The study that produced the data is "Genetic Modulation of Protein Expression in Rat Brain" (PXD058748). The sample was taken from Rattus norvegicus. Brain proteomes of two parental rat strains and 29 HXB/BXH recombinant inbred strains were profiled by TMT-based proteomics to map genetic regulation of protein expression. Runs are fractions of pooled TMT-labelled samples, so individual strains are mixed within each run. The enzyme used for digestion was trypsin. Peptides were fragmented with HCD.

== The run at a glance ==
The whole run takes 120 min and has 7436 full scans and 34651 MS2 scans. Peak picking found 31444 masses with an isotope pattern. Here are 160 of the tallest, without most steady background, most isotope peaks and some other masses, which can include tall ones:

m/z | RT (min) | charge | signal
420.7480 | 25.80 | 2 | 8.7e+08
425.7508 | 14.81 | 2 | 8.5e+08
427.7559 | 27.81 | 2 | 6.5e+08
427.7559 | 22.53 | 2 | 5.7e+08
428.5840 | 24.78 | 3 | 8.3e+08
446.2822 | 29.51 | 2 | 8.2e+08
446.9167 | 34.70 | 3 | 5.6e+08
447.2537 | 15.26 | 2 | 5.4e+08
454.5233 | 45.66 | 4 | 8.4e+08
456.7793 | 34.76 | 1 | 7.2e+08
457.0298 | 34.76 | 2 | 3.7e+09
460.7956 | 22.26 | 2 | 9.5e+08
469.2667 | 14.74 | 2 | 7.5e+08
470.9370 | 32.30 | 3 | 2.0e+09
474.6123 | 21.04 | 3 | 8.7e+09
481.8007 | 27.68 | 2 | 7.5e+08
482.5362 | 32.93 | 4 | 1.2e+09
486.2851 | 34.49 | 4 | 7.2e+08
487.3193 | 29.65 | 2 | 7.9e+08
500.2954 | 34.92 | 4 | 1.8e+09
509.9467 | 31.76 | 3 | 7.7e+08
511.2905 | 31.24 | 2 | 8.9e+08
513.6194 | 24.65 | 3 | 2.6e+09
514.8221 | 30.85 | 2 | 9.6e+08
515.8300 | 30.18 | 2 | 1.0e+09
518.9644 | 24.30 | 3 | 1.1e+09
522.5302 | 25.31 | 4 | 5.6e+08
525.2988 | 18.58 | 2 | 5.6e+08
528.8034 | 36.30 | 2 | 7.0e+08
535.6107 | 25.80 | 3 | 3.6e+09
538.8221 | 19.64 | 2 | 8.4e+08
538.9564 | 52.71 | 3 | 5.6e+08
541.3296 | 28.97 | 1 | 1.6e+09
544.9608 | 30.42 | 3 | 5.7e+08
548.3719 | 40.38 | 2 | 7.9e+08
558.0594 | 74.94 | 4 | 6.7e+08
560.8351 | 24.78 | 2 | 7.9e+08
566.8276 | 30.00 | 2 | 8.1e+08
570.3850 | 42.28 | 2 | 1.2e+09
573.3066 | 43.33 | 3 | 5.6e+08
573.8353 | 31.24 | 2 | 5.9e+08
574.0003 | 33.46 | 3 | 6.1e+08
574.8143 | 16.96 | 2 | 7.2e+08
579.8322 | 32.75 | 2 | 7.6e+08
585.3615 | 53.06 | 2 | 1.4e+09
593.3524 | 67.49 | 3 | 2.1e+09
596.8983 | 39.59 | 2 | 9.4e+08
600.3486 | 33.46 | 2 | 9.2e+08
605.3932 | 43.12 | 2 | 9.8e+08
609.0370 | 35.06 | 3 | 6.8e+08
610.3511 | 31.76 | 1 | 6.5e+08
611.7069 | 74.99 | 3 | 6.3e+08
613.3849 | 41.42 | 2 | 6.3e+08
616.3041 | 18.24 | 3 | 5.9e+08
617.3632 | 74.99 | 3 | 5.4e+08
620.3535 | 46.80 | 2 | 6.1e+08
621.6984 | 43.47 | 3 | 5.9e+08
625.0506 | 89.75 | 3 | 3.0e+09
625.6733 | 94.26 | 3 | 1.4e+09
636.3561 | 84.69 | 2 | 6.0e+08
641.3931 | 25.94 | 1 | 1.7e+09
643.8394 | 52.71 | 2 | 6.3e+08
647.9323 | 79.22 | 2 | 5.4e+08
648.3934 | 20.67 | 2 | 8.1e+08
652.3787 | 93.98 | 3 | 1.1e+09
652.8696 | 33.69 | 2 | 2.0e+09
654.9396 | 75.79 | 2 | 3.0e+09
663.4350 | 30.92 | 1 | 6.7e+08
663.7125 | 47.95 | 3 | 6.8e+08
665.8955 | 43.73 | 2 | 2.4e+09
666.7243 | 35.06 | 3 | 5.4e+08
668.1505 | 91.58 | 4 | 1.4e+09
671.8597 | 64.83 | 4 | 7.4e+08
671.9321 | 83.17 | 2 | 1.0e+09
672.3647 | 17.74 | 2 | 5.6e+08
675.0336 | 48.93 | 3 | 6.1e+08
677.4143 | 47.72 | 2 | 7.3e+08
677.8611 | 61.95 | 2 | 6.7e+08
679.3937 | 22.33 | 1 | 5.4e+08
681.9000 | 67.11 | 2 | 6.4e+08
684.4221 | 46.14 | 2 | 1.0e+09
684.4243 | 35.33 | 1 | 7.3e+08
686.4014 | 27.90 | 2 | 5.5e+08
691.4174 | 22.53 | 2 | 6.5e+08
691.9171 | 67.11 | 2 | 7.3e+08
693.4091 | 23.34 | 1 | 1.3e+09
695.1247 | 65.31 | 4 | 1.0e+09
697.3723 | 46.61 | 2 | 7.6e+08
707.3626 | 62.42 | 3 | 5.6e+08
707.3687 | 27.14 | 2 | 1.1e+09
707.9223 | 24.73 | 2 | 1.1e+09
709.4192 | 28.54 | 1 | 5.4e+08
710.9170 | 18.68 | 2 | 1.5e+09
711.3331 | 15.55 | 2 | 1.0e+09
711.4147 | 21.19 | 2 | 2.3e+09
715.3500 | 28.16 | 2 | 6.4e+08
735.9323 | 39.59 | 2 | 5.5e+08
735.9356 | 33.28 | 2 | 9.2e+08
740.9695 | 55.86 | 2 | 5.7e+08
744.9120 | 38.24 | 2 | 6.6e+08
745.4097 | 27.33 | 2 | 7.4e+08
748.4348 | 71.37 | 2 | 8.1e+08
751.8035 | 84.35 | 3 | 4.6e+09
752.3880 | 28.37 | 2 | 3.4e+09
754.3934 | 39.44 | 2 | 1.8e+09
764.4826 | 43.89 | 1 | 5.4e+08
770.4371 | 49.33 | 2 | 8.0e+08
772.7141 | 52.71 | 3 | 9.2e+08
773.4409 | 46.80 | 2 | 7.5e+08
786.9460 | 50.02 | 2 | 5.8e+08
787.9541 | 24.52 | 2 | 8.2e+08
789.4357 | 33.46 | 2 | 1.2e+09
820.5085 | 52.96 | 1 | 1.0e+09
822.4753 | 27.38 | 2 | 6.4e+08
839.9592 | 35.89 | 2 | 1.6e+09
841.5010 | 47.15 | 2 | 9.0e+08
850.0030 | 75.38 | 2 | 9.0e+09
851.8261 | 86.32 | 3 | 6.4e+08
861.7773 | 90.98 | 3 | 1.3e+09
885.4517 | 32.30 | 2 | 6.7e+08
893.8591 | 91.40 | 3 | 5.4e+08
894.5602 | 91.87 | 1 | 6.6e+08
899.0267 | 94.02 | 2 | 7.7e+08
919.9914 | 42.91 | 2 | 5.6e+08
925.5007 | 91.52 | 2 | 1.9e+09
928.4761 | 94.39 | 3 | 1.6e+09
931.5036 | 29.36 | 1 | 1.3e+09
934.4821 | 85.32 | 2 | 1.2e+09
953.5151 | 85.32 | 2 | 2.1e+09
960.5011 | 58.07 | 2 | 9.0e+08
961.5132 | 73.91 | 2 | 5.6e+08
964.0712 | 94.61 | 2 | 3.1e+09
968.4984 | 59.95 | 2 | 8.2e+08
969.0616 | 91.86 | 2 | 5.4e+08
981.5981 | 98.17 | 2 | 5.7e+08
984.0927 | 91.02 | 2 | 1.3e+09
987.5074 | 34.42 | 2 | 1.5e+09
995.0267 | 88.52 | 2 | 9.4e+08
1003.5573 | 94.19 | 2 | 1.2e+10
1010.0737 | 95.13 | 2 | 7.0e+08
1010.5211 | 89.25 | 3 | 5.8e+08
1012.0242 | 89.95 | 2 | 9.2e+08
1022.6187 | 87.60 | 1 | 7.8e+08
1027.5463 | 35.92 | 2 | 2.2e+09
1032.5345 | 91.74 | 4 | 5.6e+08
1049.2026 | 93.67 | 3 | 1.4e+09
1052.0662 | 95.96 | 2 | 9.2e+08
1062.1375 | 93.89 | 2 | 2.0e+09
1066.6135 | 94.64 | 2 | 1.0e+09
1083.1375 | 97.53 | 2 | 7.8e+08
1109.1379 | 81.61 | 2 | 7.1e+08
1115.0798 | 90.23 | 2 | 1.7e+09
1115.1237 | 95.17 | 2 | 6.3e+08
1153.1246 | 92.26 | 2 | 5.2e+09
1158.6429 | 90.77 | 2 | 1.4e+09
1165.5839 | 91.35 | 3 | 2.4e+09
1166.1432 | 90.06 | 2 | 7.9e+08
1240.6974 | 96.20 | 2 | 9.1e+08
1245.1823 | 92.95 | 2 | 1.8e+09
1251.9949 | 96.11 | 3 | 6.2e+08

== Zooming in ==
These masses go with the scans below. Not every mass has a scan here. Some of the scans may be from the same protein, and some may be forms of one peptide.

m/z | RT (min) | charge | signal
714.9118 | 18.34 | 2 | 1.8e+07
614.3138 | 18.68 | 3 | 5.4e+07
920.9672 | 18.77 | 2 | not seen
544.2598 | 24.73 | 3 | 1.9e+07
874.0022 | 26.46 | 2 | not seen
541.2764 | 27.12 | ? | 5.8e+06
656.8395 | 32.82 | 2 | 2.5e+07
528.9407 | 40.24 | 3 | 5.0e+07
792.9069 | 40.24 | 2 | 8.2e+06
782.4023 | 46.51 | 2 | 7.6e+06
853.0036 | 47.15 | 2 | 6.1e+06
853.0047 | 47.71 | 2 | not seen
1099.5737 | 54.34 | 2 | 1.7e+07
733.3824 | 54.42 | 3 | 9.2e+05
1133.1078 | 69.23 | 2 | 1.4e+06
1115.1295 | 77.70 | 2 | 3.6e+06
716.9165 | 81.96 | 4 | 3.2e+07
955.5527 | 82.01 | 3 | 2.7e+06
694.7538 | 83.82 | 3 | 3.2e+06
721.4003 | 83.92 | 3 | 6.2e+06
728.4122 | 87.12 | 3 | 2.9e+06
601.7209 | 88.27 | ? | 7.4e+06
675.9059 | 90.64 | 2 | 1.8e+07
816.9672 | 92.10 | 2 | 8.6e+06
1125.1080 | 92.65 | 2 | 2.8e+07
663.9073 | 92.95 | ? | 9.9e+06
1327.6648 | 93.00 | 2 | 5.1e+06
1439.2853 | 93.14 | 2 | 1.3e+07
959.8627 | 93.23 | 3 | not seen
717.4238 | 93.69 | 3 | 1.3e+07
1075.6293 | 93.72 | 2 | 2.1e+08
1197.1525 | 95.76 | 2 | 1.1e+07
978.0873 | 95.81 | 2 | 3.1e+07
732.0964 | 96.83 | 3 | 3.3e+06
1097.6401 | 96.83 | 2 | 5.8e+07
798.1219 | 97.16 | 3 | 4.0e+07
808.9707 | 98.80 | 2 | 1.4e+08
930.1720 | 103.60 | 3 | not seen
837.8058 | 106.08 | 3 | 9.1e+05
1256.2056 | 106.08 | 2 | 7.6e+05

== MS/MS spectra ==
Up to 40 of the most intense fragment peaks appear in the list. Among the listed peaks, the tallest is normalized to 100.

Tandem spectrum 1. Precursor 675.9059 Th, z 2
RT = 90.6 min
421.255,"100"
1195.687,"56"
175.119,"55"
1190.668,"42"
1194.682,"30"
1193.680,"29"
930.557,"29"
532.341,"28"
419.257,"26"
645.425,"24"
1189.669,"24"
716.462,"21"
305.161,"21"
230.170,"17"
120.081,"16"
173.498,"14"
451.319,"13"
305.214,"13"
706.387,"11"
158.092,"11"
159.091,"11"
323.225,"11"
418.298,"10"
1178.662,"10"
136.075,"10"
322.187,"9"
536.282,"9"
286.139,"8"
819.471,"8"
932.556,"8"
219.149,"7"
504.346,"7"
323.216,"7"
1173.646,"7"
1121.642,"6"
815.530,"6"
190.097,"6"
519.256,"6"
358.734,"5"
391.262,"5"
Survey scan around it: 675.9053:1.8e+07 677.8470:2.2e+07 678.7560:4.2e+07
Candidates, best first:
#1 (+304.21)-NLLAVDVFR (near certain, 99%)
Source protein: Sterol regulatory element-binding protein cleavage-activating protein (Scap, A2RRU4)
Fragment matches:
120.081 immonium F
158.092 y1-17
175.119 y1
286.139 int. AVD
305.161 y2-17
305.214 tag ion
322.187 y2
391.262 a1
419.257 b1
421.255 y3
504.346 a2
519.256 y4-17
532.341 b2
536.282 y4
645.425 b3
706.387 y6
716.462 b4
815.530 b5
819.471 y7
930.557 b6
932.556 y8

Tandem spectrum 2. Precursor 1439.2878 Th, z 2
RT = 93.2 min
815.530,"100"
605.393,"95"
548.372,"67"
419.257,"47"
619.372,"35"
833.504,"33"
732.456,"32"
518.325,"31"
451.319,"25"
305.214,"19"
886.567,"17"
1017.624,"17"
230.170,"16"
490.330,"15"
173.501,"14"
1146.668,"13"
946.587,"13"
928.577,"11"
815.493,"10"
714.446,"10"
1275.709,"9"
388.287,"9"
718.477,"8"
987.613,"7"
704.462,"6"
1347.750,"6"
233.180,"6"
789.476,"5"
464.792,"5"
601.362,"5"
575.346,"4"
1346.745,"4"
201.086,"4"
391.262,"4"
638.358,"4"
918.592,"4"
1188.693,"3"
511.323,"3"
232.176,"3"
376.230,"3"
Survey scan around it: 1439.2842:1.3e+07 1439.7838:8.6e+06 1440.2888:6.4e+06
Candidates, best first:
#1 (+304.21)-NVTLTLAEEASQEAETAPLGPK(+304.21) (near certain, 99%)
Source protein: Amyloid beta precursor protein binding family B member 1 (Apbb1, P46933)
Fragment matches:
201.086 int. AE
305.214 tag ion
391.262 a1
419.257 b1
451.319 y1
490.330 a2
518.325 b2
548.372 y2
601.362 b3-18
605.393 y3
619.372 b3
704.462 a4
714.446 b4-18
718.477 y4
732.456 b4
815.493 b5-18
815.530 y5
833.504 b5
886.567 y6
918.592 a6
928.577 b6-18
946.587 b6
987.613 y7
1017.624 b7
1146.668 b8
1275.709 b9
1346.745 b10
1347.750 b10 iso1

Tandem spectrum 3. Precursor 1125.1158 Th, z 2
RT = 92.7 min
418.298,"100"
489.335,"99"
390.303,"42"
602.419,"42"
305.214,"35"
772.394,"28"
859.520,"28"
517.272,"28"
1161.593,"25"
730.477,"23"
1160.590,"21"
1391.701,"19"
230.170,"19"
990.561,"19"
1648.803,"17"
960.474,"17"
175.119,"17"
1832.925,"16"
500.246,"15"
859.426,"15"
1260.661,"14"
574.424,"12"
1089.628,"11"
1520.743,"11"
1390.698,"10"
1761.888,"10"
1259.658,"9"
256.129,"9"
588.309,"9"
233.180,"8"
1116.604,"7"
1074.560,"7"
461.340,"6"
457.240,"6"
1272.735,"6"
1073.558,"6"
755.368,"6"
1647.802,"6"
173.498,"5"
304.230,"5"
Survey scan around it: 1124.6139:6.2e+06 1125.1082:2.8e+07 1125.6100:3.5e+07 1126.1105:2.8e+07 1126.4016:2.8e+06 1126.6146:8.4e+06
Candidates, best first:
#1 (+304.21)-LAIQEMVSLTSPSAPASSR (very likely, 90%)
Source protein: Liprin-alpha-3 (Ppfia3, Q91Z79)
Fragment matches:
175.119 y1
256.129 int. PSA
305.214 tag ion
390.303 a1
418.298 b1
461.340 a2
489.335 b2
500.246 y5-17
517.272 y5
574.424 a3
588.309 y6
602.419 b3
730.477 b4
755.368 y8-17
772.394 y8
859.426 y9
859.520 b5
960.474 y10
990.561 b6
1073.558 y11
1074.560 y11 iso1
1089.628 b7
1116.604 precursor-17^2
1160.590 y12
1161.593 y12 iso1
1259.658 y13
1260.661 y13 iso1
1390.698 y14
1647.802 y16

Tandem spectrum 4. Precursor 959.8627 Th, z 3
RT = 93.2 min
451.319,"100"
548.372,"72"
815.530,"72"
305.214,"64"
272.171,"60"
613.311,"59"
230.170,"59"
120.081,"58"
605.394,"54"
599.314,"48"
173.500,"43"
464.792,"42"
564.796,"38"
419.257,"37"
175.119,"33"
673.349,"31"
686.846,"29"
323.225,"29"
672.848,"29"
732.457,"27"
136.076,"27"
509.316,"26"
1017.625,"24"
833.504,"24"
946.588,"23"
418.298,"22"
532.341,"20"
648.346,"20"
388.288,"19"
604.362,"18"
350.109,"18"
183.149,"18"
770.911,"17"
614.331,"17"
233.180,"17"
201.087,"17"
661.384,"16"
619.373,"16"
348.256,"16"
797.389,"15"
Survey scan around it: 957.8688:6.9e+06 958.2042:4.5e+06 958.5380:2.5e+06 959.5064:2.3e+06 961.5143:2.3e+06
Same neutral mass as scan 2, at another charge and at about the same time. Recurring here: scan 2's b4, b5, b6, b7, y1, y2, y3 and y5.
Candidates, best first:
#1 (+304.21)-NVTLTLAEEASQEAETAPLGPK(+304.21) (very likely, 90%)
Source protein: Amyloid beta precursor protein binding family B member 1 (Apbb1, P46933)
Fragment matches:
305.214 tag ion
419.257 b1
451.319 y1
548.372 y2
605.394 y3
619.373 b3
732.457 b4
815.530 y5
833.504 b5
946.588 b6
1017.625 b7

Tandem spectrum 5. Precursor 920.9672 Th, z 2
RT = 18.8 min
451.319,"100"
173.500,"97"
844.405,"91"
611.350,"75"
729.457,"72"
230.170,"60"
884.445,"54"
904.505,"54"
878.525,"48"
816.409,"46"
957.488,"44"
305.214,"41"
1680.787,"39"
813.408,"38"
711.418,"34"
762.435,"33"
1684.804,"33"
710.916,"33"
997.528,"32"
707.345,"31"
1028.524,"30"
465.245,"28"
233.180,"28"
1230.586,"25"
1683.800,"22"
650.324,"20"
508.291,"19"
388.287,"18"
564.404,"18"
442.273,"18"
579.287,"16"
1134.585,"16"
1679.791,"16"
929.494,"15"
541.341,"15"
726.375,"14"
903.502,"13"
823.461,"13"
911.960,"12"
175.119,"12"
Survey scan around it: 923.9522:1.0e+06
Candidates, best first:
#1 (+304.21)-C(+57.02)GGAGHIASDC(+57.02)K(+304.21) (near certain, 99%)
Source protein: Splicing factor 1 (Sf1, F1LM37)
Fragment matches:
305.214 tag ion
451.319 y1
465.245 b1
579.287 b3
611.350 y2
650.324 b4
707.345 b5
726.375 y3
813.408 y4
816.409 a6
844.405 b6
884.445 y5
911.960 precursor-18^2
929.494 a7
957.488 b7
997.528 y6
1028.524 b8
1134.585 y7
1230.586 b10

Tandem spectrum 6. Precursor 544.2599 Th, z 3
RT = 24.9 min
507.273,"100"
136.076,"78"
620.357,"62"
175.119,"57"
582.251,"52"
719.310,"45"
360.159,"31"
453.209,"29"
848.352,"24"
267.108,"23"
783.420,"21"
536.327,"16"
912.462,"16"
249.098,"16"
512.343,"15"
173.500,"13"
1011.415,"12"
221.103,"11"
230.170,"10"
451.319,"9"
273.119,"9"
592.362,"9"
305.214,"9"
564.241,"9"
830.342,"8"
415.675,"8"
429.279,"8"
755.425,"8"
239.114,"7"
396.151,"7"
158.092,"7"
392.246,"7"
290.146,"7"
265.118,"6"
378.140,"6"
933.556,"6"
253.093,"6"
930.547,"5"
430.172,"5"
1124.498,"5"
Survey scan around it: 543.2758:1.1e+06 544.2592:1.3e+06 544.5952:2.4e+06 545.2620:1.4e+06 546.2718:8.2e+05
Candidates, best first:
#1 (+304.21)-SDLYEHEYDR (near certain, 99%)
Source protein: Protein SON (Son, F1MAQ7)
Fragment matches:
136.076 immonium Y
158.092 y1-17
175.119 y1
239.114 int. EH-28
249.098 int. EH-18
267.108 int. EH
273.119 y2-17
290.146 y2
305.214 tag ion
360.159 y5^2
378.140 int. EHE-18
392.246 b1
396.151 int. EHE
415.675 y6-18^2
430.172 int. YEH
453.209 y3
507.273 b2
564.241 y4-18
582.251 y4
592.362 a3
620.357 b3
719.310 y5
755.425 a4
783.420 b4
830.342 y6-18
848.352 y6
912.462 b5
1011.415 y7
1124.498 y8

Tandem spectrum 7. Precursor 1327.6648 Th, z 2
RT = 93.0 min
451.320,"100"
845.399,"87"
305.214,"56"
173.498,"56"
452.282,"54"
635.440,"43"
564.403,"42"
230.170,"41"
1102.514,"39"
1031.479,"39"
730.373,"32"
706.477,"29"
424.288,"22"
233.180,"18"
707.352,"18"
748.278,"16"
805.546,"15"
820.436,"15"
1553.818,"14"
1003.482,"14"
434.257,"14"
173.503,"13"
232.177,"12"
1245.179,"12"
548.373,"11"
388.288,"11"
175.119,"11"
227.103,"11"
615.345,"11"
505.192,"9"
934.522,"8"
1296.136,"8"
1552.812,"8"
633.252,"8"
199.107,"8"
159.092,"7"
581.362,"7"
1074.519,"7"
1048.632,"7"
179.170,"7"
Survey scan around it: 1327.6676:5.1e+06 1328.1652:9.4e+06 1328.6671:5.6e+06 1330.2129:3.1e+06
Candidates, best first:
#1 (+304.21)-FYDDWAPEYDQDVAALK(+304.21) (near certain, 99%)
Source protein: Methyltransferase like 27 (Mettl27, D4AED6)
Fragment matches:
159.092 immonium W
199.107 int. PE-28
227.103 int. PE
305.214 tag ion
424.288 a1
451.320 y1
452.282 b1
505.192 int. PEYD
564.403 y2
615.345 b2
633.252 int. PEYDQ
635.440 y3
706.477 y4
730.373 b3
748.278 int. PEYDQD
805.546 y5
845.399 b4
1003.482 a5
1031.479 b5
1048.632 y7
1074.519 a6
1102.514 b6
1552.812 y11
1553.818 y11 iso1

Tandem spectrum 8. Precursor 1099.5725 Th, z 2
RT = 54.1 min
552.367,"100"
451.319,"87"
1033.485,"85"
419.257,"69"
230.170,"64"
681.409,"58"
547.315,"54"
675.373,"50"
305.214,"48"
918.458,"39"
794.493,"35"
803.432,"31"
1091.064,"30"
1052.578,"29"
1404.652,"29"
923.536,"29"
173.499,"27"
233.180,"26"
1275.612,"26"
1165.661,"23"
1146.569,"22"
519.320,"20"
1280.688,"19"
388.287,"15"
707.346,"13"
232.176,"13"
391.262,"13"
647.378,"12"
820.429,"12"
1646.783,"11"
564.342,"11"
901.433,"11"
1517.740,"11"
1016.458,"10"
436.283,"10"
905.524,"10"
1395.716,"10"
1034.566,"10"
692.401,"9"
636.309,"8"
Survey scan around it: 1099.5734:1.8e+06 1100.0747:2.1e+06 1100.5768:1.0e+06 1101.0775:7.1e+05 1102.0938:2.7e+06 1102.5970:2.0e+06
Candidates, best first:
#1 (+304.21)-NQQQDDIEELETK(+304.21) (near certain, 99%)
Source protein: Serine/threonine-protein kinase WNK1 (Wnk1, Q9JIH7)
Fragment matches:
305.214 tag ion
391.262 a1
419.257 b1
451.319 y1
519.320 a2
547.315 b2
552.367 y2
647.378 a3
675.373 b3
681.409 y3
794.493 y4
803.432 b4
901.433 b5-17
905.524 y5-18
918.458 b5
923.536 y5
1016.458 b6-17
1033.485 b6
1034.566 y6-18
1052.578 y6
1091.064 precursor-17^2
1146.569 b7
1165.661 y7
1275.612 b8
1280.688 y8
1395.716 y9
1404.652 b9
1517.740 b10
1646.783 b11

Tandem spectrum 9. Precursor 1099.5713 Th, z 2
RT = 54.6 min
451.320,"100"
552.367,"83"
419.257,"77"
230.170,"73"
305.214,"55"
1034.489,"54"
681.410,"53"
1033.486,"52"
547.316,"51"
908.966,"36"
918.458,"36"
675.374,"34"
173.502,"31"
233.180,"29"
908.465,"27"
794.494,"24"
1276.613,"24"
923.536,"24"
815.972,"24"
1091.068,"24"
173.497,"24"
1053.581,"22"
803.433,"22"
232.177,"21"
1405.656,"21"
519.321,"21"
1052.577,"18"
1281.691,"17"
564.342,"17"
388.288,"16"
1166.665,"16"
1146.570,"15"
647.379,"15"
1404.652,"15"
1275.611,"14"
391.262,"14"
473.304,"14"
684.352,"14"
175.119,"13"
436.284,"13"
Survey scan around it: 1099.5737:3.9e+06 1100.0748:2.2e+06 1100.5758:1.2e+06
Same precursor as scan 8. The peaks in common include that scan's b8, b9, y1, y2, y3, y4, y5 and y6.
Candidates, best first:
#1 (+304.21)-NQQQDDIEELETK(+304.21) (near certain, 99%)
Source protein: Serine/threonine-protein kinase WNK1 (Wnk1, Q9JIH7)
Fragment matches:
305.214 tag ion
391.262 a1
419.257 b1
451.320 y1
519.321 a2
547.316 b2
552.367 y2
647.379 a3
675.374 b3
681.410 y3
794.494 y4
803.433 b4
918.458 b5
923.536 y5
1033.486 b6
1034.489 b6 iso1
1052.577 y6
1053.581 y6 iso1
1091.068 precursor-17^2
1146.570 b7
1275.611 b8
1404.652 b9
1405.656 b9 iso1

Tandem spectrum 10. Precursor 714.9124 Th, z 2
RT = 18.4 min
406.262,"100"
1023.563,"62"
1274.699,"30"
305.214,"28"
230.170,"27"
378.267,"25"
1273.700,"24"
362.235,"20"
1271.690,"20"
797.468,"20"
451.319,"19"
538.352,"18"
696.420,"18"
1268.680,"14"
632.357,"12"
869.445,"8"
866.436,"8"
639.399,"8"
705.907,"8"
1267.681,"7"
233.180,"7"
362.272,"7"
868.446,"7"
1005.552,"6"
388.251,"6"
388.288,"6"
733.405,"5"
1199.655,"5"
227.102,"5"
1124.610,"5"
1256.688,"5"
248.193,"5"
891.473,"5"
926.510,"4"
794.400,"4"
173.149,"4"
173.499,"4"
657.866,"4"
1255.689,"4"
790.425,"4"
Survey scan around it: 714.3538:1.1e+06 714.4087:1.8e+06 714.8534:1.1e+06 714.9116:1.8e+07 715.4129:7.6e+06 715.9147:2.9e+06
Candidates, best first:
#1 (+304.21)-TPETGTSK(+304.21) (near certain, 99%)
Source protein: Amino acid transporter (Slc1a4, A6JQ21)
Fragment matches:
227.102 int. PE
305.214 tag ion
378.267 a1
406.262 b1
451.319 y1
538.352 y2
632.357 b3
639.399 y3
696.420 y4
705.907 precursor-18^2
733.405 b4
790.425 b5
797.468 y5
891.473 b6
926.510 y6
1005.552 y7-18
1023.563 y7

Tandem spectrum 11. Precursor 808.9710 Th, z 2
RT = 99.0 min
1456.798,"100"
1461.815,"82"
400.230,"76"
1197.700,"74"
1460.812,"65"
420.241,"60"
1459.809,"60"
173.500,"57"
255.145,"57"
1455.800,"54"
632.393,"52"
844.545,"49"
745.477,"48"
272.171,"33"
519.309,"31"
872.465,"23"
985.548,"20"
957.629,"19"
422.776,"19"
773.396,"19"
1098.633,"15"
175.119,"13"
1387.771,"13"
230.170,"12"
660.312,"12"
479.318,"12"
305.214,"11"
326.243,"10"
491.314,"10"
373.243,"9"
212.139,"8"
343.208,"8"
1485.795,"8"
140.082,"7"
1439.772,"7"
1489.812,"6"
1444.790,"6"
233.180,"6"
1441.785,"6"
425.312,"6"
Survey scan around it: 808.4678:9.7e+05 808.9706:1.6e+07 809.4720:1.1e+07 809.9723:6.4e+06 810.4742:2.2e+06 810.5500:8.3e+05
Candidates, best first:
#1 (+304.21)-DVLLVLMEGAPR (near certain, 99%)
Source protein: Probable proton-coupled zinc antiporter SLC30A3 (Slc30a3, Q6QIX3)
Fragment matches:
175.119 y1
255.145 y2-17
272.171 y2
305.214 tag ion
326.243 int. VLL
343.208 y3
400.230 y4
420.241 b1
425.312 int. VLLV
491.314 a2
519.309 b2
632.393 b3
660.312 y6
745.477 b4
773.396 y7
844.545 b5
872.465 y8
957.629 b6
985.548 y9
1098.633 y10
1197.700 y11

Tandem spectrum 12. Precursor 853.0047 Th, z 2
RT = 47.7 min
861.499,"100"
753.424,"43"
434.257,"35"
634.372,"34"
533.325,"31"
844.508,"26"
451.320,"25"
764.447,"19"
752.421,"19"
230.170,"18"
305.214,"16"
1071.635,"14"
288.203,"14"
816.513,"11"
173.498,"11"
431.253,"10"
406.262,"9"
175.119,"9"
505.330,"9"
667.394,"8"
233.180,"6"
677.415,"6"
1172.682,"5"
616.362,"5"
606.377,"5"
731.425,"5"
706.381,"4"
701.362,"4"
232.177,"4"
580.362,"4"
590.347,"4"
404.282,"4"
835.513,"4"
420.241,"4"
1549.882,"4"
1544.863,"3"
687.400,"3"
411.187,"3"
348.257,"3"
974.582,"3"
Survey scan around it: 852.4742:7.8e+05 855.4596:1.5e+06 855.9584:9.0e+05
Candidates, best first:
#1 (+304.21)-EVTPLPPSEK(+304.21) (near certain, 99%)
Source protein: GRB10 interacting GYF protein 1 (Gigyf1, A0ABK0LD97)
Fragment matches:
305.214 tag ion
406.262 a1
411.187 int. PPSE
431.253 y5^2
434.257 b1
451.320 y1
505.330 a2
533.325 b2
580.362 y2
606.377 a3
616.362 b3-18
634.372 b3
667.394 y3
731.425 b4
764.447 y4
816.513 a5
844.508 b5
861.499 y5
974.582 y6
1071.635 y7
1172.682 y8

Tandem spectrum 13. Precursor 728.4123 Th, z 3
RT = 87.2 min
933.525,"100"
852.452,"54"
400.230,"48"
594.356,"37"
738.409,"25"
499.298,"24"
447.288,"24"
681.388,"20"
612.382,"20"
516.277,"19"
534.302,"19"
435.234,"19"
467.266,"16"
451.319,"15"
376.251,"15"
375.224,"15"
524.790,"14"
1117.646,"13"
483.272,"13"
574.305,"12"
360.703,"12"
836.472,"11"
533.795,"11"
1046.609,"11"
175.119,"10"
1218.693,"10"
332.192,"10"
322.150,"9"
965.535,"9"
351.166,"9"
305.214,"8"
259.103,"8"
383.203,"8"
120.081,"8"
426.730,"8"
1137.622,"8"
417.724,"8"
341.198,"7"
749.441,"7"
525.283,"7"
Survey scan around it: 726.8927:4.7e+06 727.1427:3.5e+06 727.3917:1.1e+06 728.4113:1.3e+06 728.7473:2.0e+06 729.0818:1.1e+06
Candidates, best first:
#1 (+304.21)-AAFSGNLTALPSHLVPAGR (near certain, 99%)
Source protein: NACHT and WD repeat domain containing 2 (Nwd2, A0A0G2JZT1)
Fragment matches:
120.081 immonium F
175.119 y1
259.103 int. SGN
305.214 tag ion
322.150 int. PSH
375.224 y7^2
376.251 b1
383.203 y4-17
400.230 y4
435.234 int. LPSH
447.288 b2
467.266 y9^2
499.298 y5
534.302 int. PSHLV
594.356 b3
612.382 y6
681.388 b4
738.409 b5
749.441 y7
836.472 y8
852.452 b6
933.525 y9
965.535 b7
1046.609 y10
1117.646 y11
1137.622 b9
1218.693 y12

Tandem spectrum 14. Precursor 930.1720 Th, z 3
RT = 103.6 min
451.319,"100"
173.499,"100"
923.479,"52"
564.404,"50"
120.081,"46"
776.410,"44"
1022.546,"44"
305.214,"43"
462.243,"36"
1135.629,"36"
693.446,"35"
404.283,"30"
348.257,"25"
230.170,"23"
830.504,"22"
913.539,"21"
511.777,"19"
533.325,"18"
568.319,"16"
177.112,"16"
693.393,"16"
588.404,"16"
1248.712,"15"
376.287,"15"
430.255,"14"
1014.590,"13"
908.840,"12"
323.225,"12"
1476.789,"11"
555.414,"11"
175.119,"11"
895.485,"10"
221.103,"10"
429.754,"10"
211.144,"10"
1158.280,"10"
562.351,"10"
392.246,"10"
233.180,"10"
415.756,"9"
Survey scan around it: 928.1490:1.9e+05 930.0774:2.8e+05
Candidates, best first:
#1 (+304.21)-VEENFVILFSDLTM(+15.99)HELK(+304.21) (near certain, 99%)
Source protein: Transcription elongation factor SPT5 (Supt5h, A0A8I5ZR84)
Fragment matches:
120.081 immonium F
305.214 tag ion
376.287 a1
404.283 b1
415.756 y4^2
451.319 y1
533.325 b2
564.404 y2
693.446 y3
776.410 b4
830.504 y4
895.485 a5
908.840 precursor-64^3
913.539 y5-64
923.479 b5
1014.590 y6-64
1022.546 b6
1135.629 b7
1248.712 b8

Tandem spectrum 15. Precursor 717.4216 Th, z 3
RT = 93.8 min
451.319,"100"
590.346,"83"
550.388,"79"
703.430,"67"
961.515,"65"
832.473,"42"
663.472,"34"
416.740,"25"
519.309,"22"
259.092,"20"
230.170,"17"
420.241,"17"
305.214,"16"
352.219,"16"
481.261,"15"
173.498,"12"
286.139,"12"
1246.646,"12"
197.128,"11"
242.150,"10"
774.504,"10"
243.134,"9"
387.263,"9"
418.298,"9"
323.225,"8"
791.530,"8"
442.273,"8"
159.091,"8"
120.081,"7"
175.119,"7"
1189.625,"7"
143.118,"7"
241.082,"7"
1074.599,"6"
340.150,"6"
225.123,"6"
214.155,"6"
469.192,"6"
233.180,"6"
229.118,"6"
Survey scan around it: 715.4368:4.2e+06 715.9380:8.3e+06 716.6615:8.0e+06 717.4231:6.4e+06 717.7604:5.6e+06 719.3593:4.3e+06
Candidates, best first:
#1 (+304.21)-DVAIEEIDGLQLVK(+304.21) (near certain, 99%)
Source protein: Voltage-dependent calcium channel subunit alpha-2/delta-3 (Cacna2d3, Q8CFG5)
Fragment matches:
214.155 int. LQ-28
225.123 int. IE-18
229.118 int. ID
241.082 int. EE-18
242.150 int. LQ
243.134 int. IE
259.092 int. EE
286.139 int. IDG
305.214 tag ion
420.241 b1
451.319 y1
519.309 b2
550.388 y2
590.346 b3
663.472 y3
703.430 b4
774.504 y4-17
791.530 y4
832.473 b5
961.515 b6
1074.599 b7
1189.625 b8
1246.646 b9

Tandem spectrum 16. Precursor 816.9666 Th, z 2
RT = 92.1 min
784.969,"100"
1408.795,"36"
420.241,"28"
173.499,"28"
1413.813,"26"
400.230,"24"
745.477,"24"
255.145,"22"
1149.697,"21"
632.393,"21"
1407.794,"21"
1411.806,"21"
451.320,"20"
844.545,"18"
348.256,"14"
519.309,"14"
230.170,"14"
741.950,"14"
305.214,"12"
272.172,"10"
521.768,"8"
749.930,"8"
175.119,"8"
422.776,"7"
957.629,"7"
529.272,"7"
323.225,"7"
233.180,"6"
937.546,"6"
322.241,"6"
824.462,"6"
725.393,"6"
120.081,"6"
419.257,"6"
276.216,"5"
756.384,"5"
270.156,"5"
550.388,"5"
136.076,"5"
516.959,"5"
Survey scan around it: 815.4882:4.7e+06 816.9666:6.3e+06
Relative to scan 11, this peptide measures about 15.99 Da heavier. Recurring here: scan 11's b2, b3, b4, b5, b6, y1, y2 and y4.
Candidates, best first:
#1 (+304.21)-DVLLVLM(+15.99)EGAPR (near certain, 99%)
Source protein: Probable proton-coupled zinc antiporter SLC30A3 (Slc30a3, Q6QIX3)
Fragment matches:
175.119 y1
255.145 y2-17
272.172 y2
305.214 tag ion
400.230 y4
420.241 b1
519.309 b2
529.272 y5
632.393 b3
725.393 y7-64
745.477 b4
784.969 precursor-64^2
824.462 y8-64
844.545 b5
937.546 y9-64
957.629 b6
1149.697 y11-64

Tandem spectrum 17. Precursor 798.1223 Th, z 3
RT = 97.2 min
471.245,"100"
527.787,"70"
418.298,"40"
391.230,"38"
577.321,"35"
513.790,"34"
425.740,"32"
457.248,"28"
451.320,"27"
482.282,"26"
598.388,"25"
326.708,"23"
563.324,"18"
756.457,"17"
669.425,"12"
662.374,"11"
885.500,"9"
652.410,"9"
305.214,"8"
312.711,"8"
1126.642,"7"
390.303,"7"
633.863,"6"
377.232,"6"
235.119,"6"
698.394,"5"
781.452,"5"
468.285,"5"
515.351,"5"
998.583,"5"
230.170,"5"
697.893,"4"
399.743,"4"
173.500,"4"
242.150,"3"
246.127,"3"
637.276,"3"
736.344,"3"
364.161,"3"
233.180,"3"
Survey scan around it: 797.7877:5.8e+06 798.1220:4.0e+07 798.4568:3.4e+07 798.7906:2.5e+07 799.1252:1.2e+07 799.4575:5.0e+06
Candidates, best first:
#1 (+304.21)-IPHEC(+57.02)LVIGALESAFK(+304.21) (near certain, 99%)
Source protein: Protein phosphatase 1H (Ppm1h, Q5M821)
Fragment matches:
235.119 int. PH
242.150 int. IGA
305.214 tag ion
326.708 b3^2
364.161 int. PHE
390.303 a1
391.230 b4^2
418.298 b1
451.320 y1
471.245 b5^2
515.351 b2
527.787 b6^2
577.321 b7^2
598.388 y2
633.863 b8^2
637.276 int. PHEC(+57.02)L
652.410 b3
662.374 b9^2
669.425 y3
697.893 b10^2
698.394 b10^2 iso1
736.344 int. PHEC(+57.02)LV
756.457 y4
781.452 b4
885.500 y5
998.583 y6
1126.642 y8

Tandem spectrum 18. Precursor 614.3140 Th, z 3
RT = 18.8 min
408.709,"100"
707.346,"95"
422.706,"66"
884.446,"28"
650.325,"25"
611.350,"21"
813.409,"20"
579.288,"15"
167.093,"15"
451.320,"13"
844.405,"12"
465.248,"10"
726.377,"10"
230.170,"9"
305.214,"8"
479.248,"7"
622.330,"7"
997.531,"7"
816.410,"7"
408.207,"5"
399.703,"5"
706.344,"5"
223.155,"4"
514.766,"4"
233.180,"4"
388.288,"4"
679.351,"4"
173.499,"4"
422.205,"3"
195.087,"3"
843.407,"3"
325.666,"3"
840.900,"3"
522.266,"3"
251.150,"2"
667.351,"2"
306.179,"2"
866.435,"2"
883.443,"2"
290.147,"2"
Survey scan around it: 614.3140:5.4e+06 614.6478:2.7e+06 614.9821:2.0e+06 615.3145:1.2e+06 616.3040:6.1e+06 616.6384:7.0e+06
Same neutral mass as scan 5, at another charge and at about the same time. The peaks in common include scan 5's b5, b6, y1, y2, y3, y4, y5 and y6.
Candidates, best first:
#1 (+304.21)-C(+57.02)GGAGHIASDC(+57.02)K(+304.21) (near certain, 99%)
Source protein: Splicing factor 1 (Sf1, F1LM37)
Fragment matches:
167.093 int. GH-28
195.087 int. GH
223.155 int. HI-28
251.150 int. HI
305.214 tag ion
306.179 y2^2
422.706 b6^2
451.320 y1
465.248 b1
479.248 b7^2
514.766 b8^2
522.266 b2
579.288 b3
611.350 y2
622.330 a4
650.325 b4
679.351 a5
707.346 b5
726.377 y3
813.409 y4
816.410 a6
844.405 b6
866.435 y5-18
884.446 y5
997.531 y6

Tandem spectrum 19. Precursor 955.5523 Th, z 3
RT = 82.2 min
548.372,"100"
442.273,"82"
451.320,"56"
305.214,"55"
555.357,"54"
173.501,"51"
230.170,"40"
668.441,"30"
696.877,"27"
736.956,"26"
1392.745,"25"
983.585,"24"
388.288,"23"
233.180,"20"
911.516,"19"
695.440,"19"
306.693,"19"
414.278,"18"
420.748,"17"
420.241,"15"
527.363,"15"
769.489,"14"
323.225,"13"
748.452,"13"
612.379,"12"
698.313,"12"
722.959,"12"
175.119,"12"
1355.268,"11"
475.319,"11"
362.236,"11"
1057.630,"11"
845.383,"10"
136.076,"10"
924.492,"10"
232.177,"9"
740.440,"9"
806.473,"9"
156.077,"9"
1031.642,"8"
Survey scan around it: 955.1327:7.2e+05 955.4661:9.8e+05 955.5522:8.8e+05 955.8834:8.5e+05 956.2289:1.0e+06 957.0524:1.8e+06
Candidates, best first:
#1 (+304.21)-HIITVDGK(+304.21)PPTWSEFPK(+304.21) (near certain, 99%)
Source protein: Fatty acid CoA ligase Acsl3 (Acsl3, Q63151)
Fragment matches:
305.214 tag ion
414.278 a1
442.273 b1
451.320 y1
527.363 a2
548.372 y2
555.357 b2
668.441 b3
695.440 y3
696.877 y9^2
698.313 int. PPTWSE
736.956 b8^2
769.489 b4
806.473 y4-18
911.516 y5
983.585 b6
1392.745 y9

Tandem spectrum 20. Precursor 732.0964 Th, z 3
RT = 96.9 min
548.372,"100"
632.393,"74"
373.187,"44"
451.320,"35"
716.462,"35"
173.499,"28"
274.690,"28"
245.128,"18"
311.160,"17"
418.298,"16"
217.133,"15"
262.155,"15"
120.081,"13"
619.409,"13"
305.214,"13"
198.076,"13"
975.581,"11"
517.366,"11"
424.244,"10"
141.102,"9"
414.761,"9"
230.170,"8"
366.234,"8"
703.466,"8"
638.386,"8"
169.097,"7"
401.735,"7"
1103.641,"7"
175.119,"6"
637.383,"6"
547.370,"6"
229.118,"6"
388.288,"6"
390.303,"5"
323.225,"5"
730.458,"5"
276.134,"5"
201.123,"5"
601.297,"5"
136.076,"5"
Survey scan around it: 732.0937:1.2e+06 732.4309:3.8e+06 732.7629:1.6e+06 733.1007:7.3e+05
Candidates, best first:
#1 (+304.21)-LVDVPFQVEFPAPK(+304.21) (near certain, 99%)
Source protein: Amyloid beta precursor protein binding family B member 1 (Apbb1, P46933)
Fragment matches:
120.081 immonium F
141.102 int. PA-28
169.097 int. PA
201.123 int. VE-28
217.133 int. PF-28
229.118 int. VE
245.128 int. PF
274.690 y2^2
276.134 int. FQ
305.214 tag ion
373.187 int. PFQ
390.303 a1
418.298 b1
451.320 y1
517.366 b2
548.372 y2
601.297 int. PFQVE
619.409 y3
632.393 b3
716.462 y4
975.581 b6
1103.641 b7

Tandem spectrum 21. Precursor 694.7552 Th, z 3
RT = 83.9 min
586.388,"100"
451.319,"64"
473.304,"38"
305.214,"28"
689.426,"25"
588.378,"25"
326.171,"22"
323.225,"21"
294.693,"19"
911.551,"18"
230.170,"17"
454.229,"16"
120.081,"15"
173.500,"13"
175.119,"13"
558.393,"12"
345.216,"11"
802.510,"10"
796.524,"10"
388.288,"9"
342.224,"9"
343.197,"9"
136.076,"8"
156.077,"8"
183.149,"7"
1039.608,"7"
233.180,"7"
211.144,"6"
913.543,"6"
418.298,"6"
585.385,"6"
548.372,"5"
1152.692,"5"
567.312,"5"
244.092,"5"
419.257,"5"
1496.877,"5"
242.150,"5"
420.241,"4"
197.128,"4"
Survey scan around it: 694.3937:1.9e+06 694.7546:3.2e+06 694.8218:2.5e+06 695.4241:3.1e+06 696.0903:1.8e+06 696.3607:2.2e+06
Candidates, best first:
#1 (+304.21)-PALPLDQLQITHK(+304.21) (near certain, 99%)
Source protein: Activating signal cointegrator 1 complex subunit 2 (Ascc2, A0A8I6ANY1)
Fragment matches:
183.149 int. LP-28
211.144 int. LP
242.150 int. QL
244.092 int. DQ
294.693 y2^2
305.214 tag ion
326.171 int. PLD
343.197 int. QIT
345.216 y3^2
451.319 y1
454.229 int. PLDQ
473.304 b2
558.393 a3
567.312 int. PLDQL
586.388 b3
588.378 y2
689.426 y3
796.524 b5
802.510 y4
911.551 b6
913.543 y5-17
1039.608 b7
1152.692 b8
1496.877 y10

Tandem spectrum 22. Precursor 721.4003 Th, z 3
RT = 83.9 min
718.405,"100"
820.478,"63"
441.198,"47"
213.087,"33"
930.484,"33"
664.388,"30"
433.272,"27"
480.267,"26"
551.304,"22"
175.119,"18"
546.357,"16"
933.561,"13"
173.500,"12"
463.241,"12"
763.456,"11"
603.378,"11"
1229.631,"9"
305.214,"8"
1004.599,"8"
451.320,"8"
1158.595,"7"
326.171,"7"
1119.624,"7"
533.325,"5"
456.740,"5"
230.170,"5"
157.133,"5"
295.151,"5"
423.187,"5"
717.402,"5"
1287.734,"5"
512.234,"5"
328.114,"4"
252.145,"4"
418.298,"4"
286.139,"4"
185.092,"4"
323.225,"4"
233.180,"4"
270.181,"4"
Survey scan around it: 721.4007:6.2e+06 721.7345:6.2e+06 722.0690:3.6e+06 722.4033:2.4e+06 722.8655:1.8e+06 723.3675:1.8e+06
Candidates, best first:
#1 (+304.21)-QIGDPDLDAIGVLAPAHR (near certain, 99%)
Source protein: Sterile alpha motif domain-containing protein 5 (Samd5, A0A8I6ABZ6)
Fragment matches:
175.119 y1
185.092 int. DP-28
213.087 int. DP
270.181 int. IGV
286.139 int. IGD
295.151 y2-17
305.214 tag ion
326.171 int. PDL
328.114 int. DPD
433.272 b1
441.198 int. DPDL
463.241 y4-17
480.267 y4
512.234 int. PDLDA
546.357 b2
551.304 y5
603.378 b3
664.388 y6
718.405 b4
763.456 y7
820.478 y8
930.484 b6
933.561 y9
1004.599 y10
1119.624 y11
1158.595 b8
1229.631 b9

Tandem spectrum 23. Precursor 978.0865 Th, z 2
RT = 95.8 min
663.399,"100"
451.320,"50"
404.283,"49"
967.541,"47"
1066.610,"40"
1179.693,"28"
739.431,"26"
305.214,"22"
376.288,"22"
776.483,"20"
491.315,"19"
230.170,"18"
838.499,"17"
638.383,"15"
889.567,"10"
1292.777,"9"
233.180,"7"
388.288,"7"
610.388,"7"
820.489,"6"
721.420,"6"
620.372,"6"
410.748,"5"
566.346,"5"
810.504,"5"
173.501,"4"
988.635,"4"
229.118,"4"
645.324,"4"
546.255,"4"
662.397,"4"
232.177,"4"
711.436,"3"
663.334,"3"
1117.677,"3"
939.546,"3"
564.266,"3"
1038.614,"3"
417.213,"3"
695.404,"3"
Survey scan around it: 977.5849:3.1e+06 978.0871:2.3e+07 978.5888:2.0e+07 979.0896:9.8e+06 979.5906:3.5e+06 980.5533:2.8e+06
Candidates, best first:
#1 (+304.21)-VSFTVEVLLPDK(+304.21) (near certain, 99%)
Source protein: SEC14-like protein 2 (Sec14l2, Q99MS0)
Fragment matches:
229.118 int. VE
305.214 tag ion
376.288 a1
404.283 b1
451.320 y1
491.315 b2
566.346 y2
610.388 a3
620.372 b3-18
638.383 b3
663.399 y3
711.436 a4
721.420 b4-18
739.431 b4
776.483 y4
810.504 a5
820.489 b5-18
838.499 b5
889.567 y5
939.546 a6
967.541 b6
988.635 y6
1038.614 a7
1066.610 b7
1117.677 y7
1179.693 b8
1292.777 b9

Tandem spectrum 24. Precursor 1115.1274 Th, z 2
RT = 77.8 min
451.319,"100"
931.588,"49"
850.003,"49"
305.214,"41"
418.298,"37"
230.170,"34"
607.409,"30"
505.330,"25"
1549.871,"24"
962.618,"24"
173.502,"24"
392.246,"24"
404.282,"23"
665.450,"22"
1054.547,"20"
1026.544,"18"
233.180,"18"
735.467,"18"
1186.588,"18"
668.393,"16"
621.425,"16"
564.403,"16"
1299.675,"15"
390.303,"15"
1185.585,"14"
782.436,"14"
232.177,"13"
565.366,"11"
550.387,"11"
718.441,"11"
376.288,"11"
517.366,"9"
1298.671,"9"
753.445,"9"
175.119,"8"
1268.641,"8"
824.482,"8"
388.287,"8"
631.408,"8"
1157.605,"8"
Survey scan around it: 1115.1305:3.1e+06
Candidates, best first:
#1 (+304.21)-SLYNSGQMLPVQGVK(+304.21) (near certain, 99%)
Source protein: NBAS subunit of NRZ tethering complex (Nbas, F1M0U5)
Fragment matches:
305.214 tag ion
392.246 b1
451.319 y1
505.330 b2
550.387 y2
607.409 y3
668.393 b3
718.441 y4-17
735.467 y4
782.436 b4
931.588 y6
1054.547 b7
1185.585 b8
1186.588 b8 iso1
1298.671 b9

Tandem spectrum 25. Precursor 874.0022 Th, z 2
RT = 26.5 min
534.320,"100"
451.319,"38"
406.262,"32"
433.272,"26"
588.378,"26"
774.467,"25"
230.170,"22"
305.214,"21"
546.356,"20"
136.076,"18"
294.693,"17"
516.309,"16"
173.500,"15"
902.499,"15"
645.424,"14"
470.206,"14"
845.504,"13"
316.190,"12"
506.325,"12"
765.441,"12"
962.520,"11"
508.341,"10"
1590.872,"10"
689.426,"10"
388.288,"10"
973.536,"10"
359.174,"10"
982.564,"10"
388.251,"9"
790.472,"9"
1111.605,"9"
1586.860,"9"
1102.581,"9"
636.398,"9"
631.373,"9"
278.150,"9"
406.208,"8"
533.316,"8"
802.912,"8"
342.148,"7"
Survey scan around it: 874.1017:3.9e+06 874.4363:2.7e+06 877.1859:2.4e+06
Candidates, best first:
#1 (+304.21)-QLVEAHEQGK(+304.21) (near certain, 99%)
Source protein: Elongator complex protein 3 (Elp3, D4ACM1)
Fragment matches:
305.214 tag ion
433.272 b1
451.319 y1
508.341 y2
546.356 b2
636.398 y3
645.424 b3
765.441 y4
774.467 b4
845.504 b5
902.499 y5
973.536 y6
982.564 b6
1102.581 y7
1111.605 b7
Likely interfering peptide: (+304.21)-TQPPM(+15.99)QYYNSQGDTTHK(+304.21)/3 at m/z 874.10, with b2 534.320, y2 588.378, b3 631.373, y3 689.426, y4 790.472, y6 962.520

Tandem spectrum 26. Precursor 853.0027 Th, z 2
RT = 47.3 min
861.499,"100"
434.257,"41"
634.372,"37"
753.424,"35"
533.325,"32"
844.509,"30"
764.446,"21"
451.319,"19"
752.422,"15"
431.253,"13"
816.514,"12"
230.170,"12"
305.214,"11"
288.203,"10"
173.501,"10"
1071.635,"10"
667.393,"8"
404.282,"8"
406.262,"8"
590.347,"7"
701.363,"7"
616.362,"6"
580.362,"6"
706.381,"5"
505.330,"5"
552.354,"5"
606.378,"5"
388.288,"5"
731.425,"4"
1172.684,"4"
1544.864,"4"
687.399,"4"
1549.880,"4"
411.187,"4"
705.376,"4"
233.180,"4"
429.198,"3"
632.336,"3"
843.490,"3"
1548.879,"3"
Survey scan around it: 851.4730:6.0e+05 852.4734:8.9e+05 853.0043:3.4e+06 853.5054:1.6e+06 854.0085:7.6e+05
Same precursor as scan 12 and at about the same time. Shared peaks include scan 12's y1, y2, y3, y4, y5, y5^2, y7 and y8.
Candidates, best first:
#1 (+304.21)-EVTPLPPSEK(+304.21) (near certain, 99%)
Source protein: GRB10 interacting GYF protein 1 (Gigyf1, A0ABK0LD97)
Fragment matches:
305.214 tag ion
406.262 a1
411.187 int. PPSE
431.253 y5^2
434.257 b1
451.319 y1
505.330 a2
533.325 b2
580.362 y2
606.378 a3
616.362 b3-18
634.372 b3
667.393 y3
731.425 b4
764.446 y4
816.514 a5
843.490 y5-18
844.509 b5
861.499 y5
1071.635 y7
1172.684 y8

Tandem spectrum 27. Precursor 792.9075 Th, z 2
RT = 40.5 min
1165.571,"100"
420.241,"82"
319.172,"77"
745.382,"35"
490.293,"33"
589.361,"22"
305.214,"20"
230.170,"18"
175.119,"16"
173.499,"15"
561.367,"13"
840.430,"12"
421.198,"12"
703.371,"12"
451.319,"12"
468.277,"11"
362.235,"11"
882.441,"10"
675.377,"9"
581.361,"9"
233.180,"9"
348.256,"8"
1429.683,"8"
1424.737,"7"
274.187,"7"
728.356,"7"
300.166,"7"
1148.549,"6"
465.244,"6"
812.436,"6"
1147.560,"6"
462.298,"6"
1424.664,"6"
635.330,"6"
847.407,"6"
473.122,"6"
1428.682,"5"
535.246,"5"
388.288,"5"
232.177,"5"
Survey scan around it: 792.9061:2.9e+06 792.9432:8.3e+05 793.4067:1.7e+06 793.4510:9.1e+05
Candidates, best first:
#1 (+304.21)-DPWHPLTDGSR (near certain, 99%)
Source protein: Chronophin (Pdxp, Q8VD52)
Fragment matches:
175.119 y1
305.214 tag ion
319.172 y3
420.241 b1
421.198 int. PWH
535.246 y5
675.377 a3
703.371 b3
728.356 y7-17
745.382 y7
812.436 a4
840.430 b4
882.441 y8
1147.560 y10-18
1148.549 y10-17
1165.571 y10

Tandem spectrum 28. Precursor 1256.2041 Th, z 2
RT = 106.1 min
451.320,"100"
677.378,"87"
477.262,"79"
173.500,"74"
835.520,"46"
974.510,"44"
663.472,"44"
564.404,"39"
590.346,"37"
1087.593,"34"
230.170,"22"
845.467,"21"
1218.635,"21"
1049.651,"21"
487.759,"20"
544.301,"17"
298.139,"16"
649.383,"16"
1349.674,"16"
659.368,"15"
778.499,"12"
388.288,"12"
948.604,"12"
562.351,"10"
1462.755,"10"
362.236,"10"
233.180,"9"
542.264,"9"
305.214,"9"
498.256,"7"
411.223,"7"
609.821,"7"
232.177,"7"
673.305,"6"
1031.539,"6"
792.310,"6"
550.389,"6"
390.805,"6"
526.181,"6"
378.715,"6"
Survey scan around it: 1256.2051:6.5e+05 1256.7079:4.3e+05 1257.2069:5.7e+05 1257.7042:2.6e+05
Candidates, best first:
#1 (+304.21)-GDLSPAELMMLTIGDVIK(+304.21) (near certain, 99%)
Source protein: Elongator complex protein 3 (Elp3, D4ACM1)
Fragment matches:
298.139 int. PAE
305.214 tag ion
362.236 b1
411.223 int. PAEL
451.320 y1
477.262 b2
542.264 int. PAELM
562.351 a3
564.404 y2
590.346 b3
649.383 a4
659.368 b4-18
663.472 y3
673.305 int. PAELMM
677.378 b4
778.499 y4
835.520 y5
845.467 b6
948.604 y6
974.510 b7
1049.651 y7
1087.593 b8
1218.635 b9
1349.674 b10
1462.755 b11

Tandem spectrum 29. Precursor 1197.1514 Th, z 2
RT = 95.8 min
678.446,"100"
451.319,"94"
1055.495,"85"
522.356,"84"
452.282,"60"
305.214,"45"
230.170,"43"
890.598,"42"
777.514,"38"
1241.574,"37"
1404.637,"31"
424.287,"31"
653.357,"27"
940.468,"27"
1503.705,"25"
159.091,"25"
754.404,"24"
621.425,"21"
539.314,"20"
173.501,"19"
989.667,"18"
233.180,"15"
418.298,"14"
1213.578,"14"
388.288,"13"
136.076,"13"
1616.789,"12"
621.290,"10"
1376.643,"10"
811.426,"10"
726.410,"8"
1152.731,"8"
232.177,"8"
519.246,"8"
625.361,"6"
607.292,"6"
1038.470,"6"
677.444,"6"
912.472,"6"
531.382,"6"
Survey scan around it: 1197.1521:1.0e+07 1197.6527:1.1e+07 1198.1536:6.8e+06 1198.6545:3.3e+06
Candidates, best first:
#1 (+304.21)-FSNTGEDWYVLVGVAK(+304.21) (near certain, 99%)
Source protein: Splicing factor 3B subunit 3 (Sf3b3, E9PT66)
Fragment matches:
136.076 immonium Y
159.091 immonium W
305.214 tag ion
424.287 a1
451.319 y1
452.282 b1
522.356 y2
539.314 b2
621.425 y3
625.361 a3
653.357 b3
678.446 y4
726.410 a4
754.404 b4
777.514 y5
811.426 b5
890.598 y6
912.472 a6
940.468 b6
989.667 y7
1038.470 b7-17
1055.495 b7
1152.731 y8
1213.578 a8
1241.574 b8
1376.643 a9
1404.637 b9
1503.705 b10
1616.789 b11

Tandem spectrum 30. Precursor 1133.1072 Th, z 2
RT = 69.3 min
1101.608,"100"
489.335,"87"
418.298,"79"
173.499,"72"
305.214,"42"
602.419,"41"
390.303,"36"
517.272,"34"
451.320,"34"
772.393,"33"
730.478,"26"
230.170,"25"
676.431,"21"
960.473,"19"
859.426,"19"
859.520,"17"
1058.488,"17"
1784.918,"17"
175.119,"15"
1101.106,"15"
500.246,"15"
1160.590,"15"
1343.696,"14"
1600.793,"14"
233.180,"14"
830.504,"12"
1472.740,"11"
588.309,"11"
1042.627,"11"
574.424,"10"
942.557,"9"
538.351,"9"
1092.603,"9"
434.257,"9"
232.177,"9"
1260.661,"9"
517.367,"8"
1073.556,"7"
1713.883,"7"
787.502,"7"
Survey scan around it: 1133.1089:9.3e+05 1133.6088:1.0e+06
Compared with scan 3, this peptide measures about 15.98 Da heavier. The peaks in common include that scan's y1, y5, y6, y8, y9, y10, y11 and y12.
Candidates, best first:
#1 (+304.21)-LAIQEM(+15.99)VSLTSPSAPASSR (near certain, 99%)
Source protein: Liprin-alpha-3 (Ppfia3, Q91Z79)
Fragment matches:
175.119 y1
305.214 tag ion
390.303 a1
418.298 b1
489.335 b2
500.246 y5-17
517.272 y5
574.424 a3
588.309 y6
602.419 b3
730.478 b4
772.393 y8
859.426 y9
859.520 b5
942.557 b6-64
960.473 y10
1073.556 y11
1101.106 precursor-64^2
1160.590 y12

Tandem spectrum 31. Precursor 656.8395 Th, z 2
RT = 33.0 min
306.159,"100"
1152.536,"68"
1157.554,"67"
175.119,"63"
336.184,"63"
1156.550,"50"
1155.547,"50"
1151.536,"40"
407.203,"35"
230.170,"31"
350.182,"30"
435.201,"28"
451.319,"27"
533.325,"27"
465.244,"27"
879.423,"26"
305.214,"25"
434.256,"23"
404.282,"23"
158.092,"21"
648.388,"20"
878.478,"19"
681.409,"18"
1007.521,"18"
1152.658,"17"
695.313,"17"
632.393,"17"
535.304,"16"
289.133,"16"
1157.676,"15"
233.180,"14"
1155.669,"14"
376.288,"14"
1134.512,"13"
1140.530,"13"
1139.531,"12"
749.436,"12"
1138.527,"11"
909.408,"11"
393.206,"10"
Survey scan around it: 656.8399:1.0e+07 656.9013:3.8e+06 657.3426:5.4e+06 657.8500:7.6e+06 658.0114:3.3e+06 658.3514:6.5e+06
Candidates, best first:
#1 (+304.21)-ETLTEEMR (near certain, 99%)
Source protein: Protein phosphatase 1 regulatory subunit 21 (Ppp1r21, F1LYZ8)
Fragment matches:
158.092 y1-17
175.119 y1
289.133 y2-17
305.214 tag ion
306.159 y2
434.256 b1
435.201 y3
535.304 b2
648.388 b3
749.436 b4
878.478 b5
879.423 y7
1007.521 b6

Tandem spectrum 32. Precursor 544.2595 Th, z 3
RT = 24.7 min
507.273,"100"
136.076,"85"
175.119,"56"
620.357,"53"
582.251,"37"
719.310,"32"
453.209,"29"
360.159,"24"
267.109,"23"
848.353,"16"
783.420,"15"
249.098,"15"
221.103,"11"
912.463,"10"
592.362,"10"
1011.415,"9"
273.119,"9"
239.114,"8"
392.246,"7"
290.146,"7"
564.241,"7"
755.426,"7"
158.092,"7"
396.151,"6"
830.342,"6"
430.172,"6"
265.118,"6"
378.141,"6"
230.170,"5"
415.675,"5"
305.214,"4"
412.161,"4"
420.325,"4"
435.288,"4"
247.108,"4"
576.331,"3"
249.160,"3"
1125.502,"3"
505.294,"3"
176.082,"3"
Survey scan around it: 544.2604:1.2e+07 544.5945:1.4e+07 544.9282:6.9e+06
Same precursor as scan 6 and at about the same time. The peaks in common include that scan's y1, y2, y3, y4, y5, y5^2, y6 and y7.
Candidates, best first:
#1 (+304.21)-SDLYEHEYDR (near certain, 99%)
Source protein: Protein SON (Son, F1MAQ7)
Fragment matches:
136.076 immonium Y
158.092 y1-17
175.119 y1
239.114 int. EH-28
249.098 int. EH-18
267.109 int. EH
273.119 y2-17
290.146 y2
305.214 tag ion
360.159 y5^2
378.141 int. EHE-18
392.246 b1
396.151 int. EHE
412.161 int. YEH-18
415.675 y6-18^2
430.172 int. YEH
453.209 y3
507.273 b2
564.241 y4-18
582.251 y4
592.362 a3
620.357 b3
719.310 y5
755.426 a4
783.420 b4
830.342 y6-18
848.353 y6
912.463 b5
1011.415 y7

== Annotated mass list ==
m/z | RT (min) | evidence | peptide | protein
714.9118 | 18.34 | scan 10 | (+304.21)-TPETGTSK(+304.21) | Slc1a4
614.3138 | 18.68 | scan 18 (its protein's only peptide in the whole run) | (+304.21)-C(+57.02)GGAGHIASDC(+57.02)K(+304.21) | Sf1 (rests on one peptide)
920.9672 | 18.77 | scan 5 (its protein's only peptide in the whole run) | (+304.21)-C(+57.02)GGAGHIASDC(+57.02)K(+304.21) | Sf1 (rests on one peptide)
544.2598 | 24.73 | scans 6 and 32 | (+304.21)-SDLYEHEYDR | Son
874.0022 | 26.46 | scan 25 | (+304.21)-QLVEAHEQGK(+304.21) | Elp3
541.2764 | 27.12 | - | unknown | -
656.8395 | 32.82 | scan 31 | (+304.21)-ETLTEEMR | Ppp1r21
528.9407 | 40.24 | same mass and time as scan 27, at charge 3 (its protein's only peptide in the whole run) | (+304.21)-DPWHPLTDGSR | Pdxp (rests on one peptide)
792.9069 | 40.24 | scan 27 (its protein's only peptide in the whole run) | (+304.21)-DPWHPLTDGSR | Pdxp (rests on one peptide)
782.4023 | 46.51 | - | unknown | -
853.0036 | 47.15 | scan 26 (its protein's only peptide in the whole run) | (+304.21)-EVTPLPPSEK(+304.21) | Gigyf1 (rests on one peptide)
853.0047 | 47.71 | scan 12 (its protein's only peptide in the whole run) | (+304.21)-EVTPLPPSEK(+304.21) | Gigyf1 (rests on one peptide)
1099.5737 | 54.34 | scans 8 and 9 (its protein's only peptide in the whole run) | (+304.21)-NQQQDDIEELETK(+304.21) | Wnk1 (rests on one peptide)
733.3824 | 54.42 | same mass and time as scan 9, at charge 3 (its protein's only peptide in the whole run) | (+304.21)-NQQQDDIEELETK(+304.21) | Wnk1 (rests on one peptide)
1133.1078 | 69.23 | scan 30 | (+304.21)-LAIQEM(+15.99)VSLTSPSAPASSR | Ppfia3
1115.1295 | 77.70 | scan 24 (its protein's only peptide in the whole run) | (+304.21)-SLYNSGQMLPVQGVK(+304.21) | Nbas (rests on one peptide)
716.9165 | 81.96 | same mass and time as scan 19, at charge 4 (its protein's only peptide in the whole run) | (+304.21)-HIITVDGK(+304.21)PPTWSEFPK(+304.21) | Acsl3 (rests on one peptide)
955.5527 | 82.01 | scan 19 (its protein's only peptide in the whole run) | (+304.21)-HIITVDGK(+304.21)PPTWSEFPK(+304.21) | Acsl3 (rests on one peptide)
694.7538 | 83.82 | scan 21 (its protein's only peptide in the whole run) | (+304.21)-PALPLDQLQITHK(+304.21) | Ascc2 (rests on one peptide)
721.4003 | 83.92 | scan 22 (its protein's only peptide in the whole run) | (+304.21)-QIGDPDLDAIGVLAPAHR | Samd5 (rests on one peptide)
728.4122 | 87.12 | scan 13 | (+304.21)-AAFSGNLTALPSHLVPAGR | Nwd2
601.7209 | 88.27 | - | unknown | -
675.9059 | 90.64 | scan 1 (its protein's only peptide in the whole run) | (+304.21)-NLLAVDVFR | Scap (rests on one peptide)
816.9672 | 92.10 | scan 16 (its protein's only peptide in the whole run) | (+304.21)-DVLLVLM(+15.99)EGAPR | Slc30a3 (rests on one peptide)
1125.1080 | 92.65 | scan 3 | (+304.21)-LAIQEMVSLTSPSAPASSR | Ppfia3
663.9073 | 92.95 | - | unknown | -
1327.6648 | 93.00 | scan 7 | (+304.21)-FYDDWAPEYDQDVAALK(+304.21) | Mettl27
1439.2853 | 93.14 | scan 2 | (+304.21)-NVTLTLAEEASQEAETAPLGPK(+304.21) | Apbb1
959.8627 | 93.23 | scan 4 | (+304.21)-NVTLTLAEEASQEAETAPLGPK(+304.21) | Apbb1
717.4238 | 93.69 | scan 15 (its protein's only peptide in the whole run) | (+304.21)-DVAIEEIDGLQLVK(+304.21) | Cacna2d3 (rests on one peptide)
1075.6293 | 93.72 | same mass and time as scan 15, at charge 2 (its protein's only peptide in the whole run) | (+304.21)-DVAIEEIDGLQLVK(+304.21) | Cacna2d3 (rests on one peptide)
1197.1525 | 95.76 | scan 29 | (+304.21)-FSNTGEDWYVLVGVAK(+304.21) | Sf3b3
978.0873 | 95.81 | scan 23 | (+304.21)-VSFTVEVLLPDK(+304.21) | Sec14l2
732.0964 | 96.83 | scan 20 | (+304.21)-LVDVPFQVEFPAPK(+304.21) | Apbb1
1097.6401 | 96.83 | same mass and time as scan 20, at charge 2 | (+304.21)-LVDVPFQVEFPAPK(+304.21) | Apbb1
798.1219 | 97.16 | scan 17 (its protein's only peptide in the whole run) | (+304.21)-IPHEC(+57.02)LVIGALESAFK(+304.21) | Ppm1h (rests on one peptide)
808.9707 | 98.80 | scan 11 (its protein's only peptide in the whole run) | (+304.21)-DVLLVLMEGAPR | Slc30a3 (rests on one peptide)
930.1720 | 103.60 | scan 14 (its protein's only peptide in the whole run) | (+304.21)-VEENFVILFSDLTM(+15.99)HELK(+304.21) | Supt5h (rests on one peptide)
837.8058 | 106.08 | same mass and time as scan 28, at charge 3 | (+304.21)-GDLSPAELMMLTIGDVIK(+304.21) | Elp3
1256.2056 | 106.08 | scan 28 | (+304.21)-GDLSPAELMMLTIGDVIK(+304.21) | Elp3

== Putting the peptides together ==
- Scans 2, 4 and 20: 2 peptides of Amyloid beta precursor protein binding family B member 1 (Apbb1, P46933). These scans cover residues 90-111 and 524-537 of its 711 residues.
- Scans 25 and 28: 2 peptides of Elongator complex protein 3 (Elp3, D4ACM1). These scans cover residues 7-34 of its 554 residues.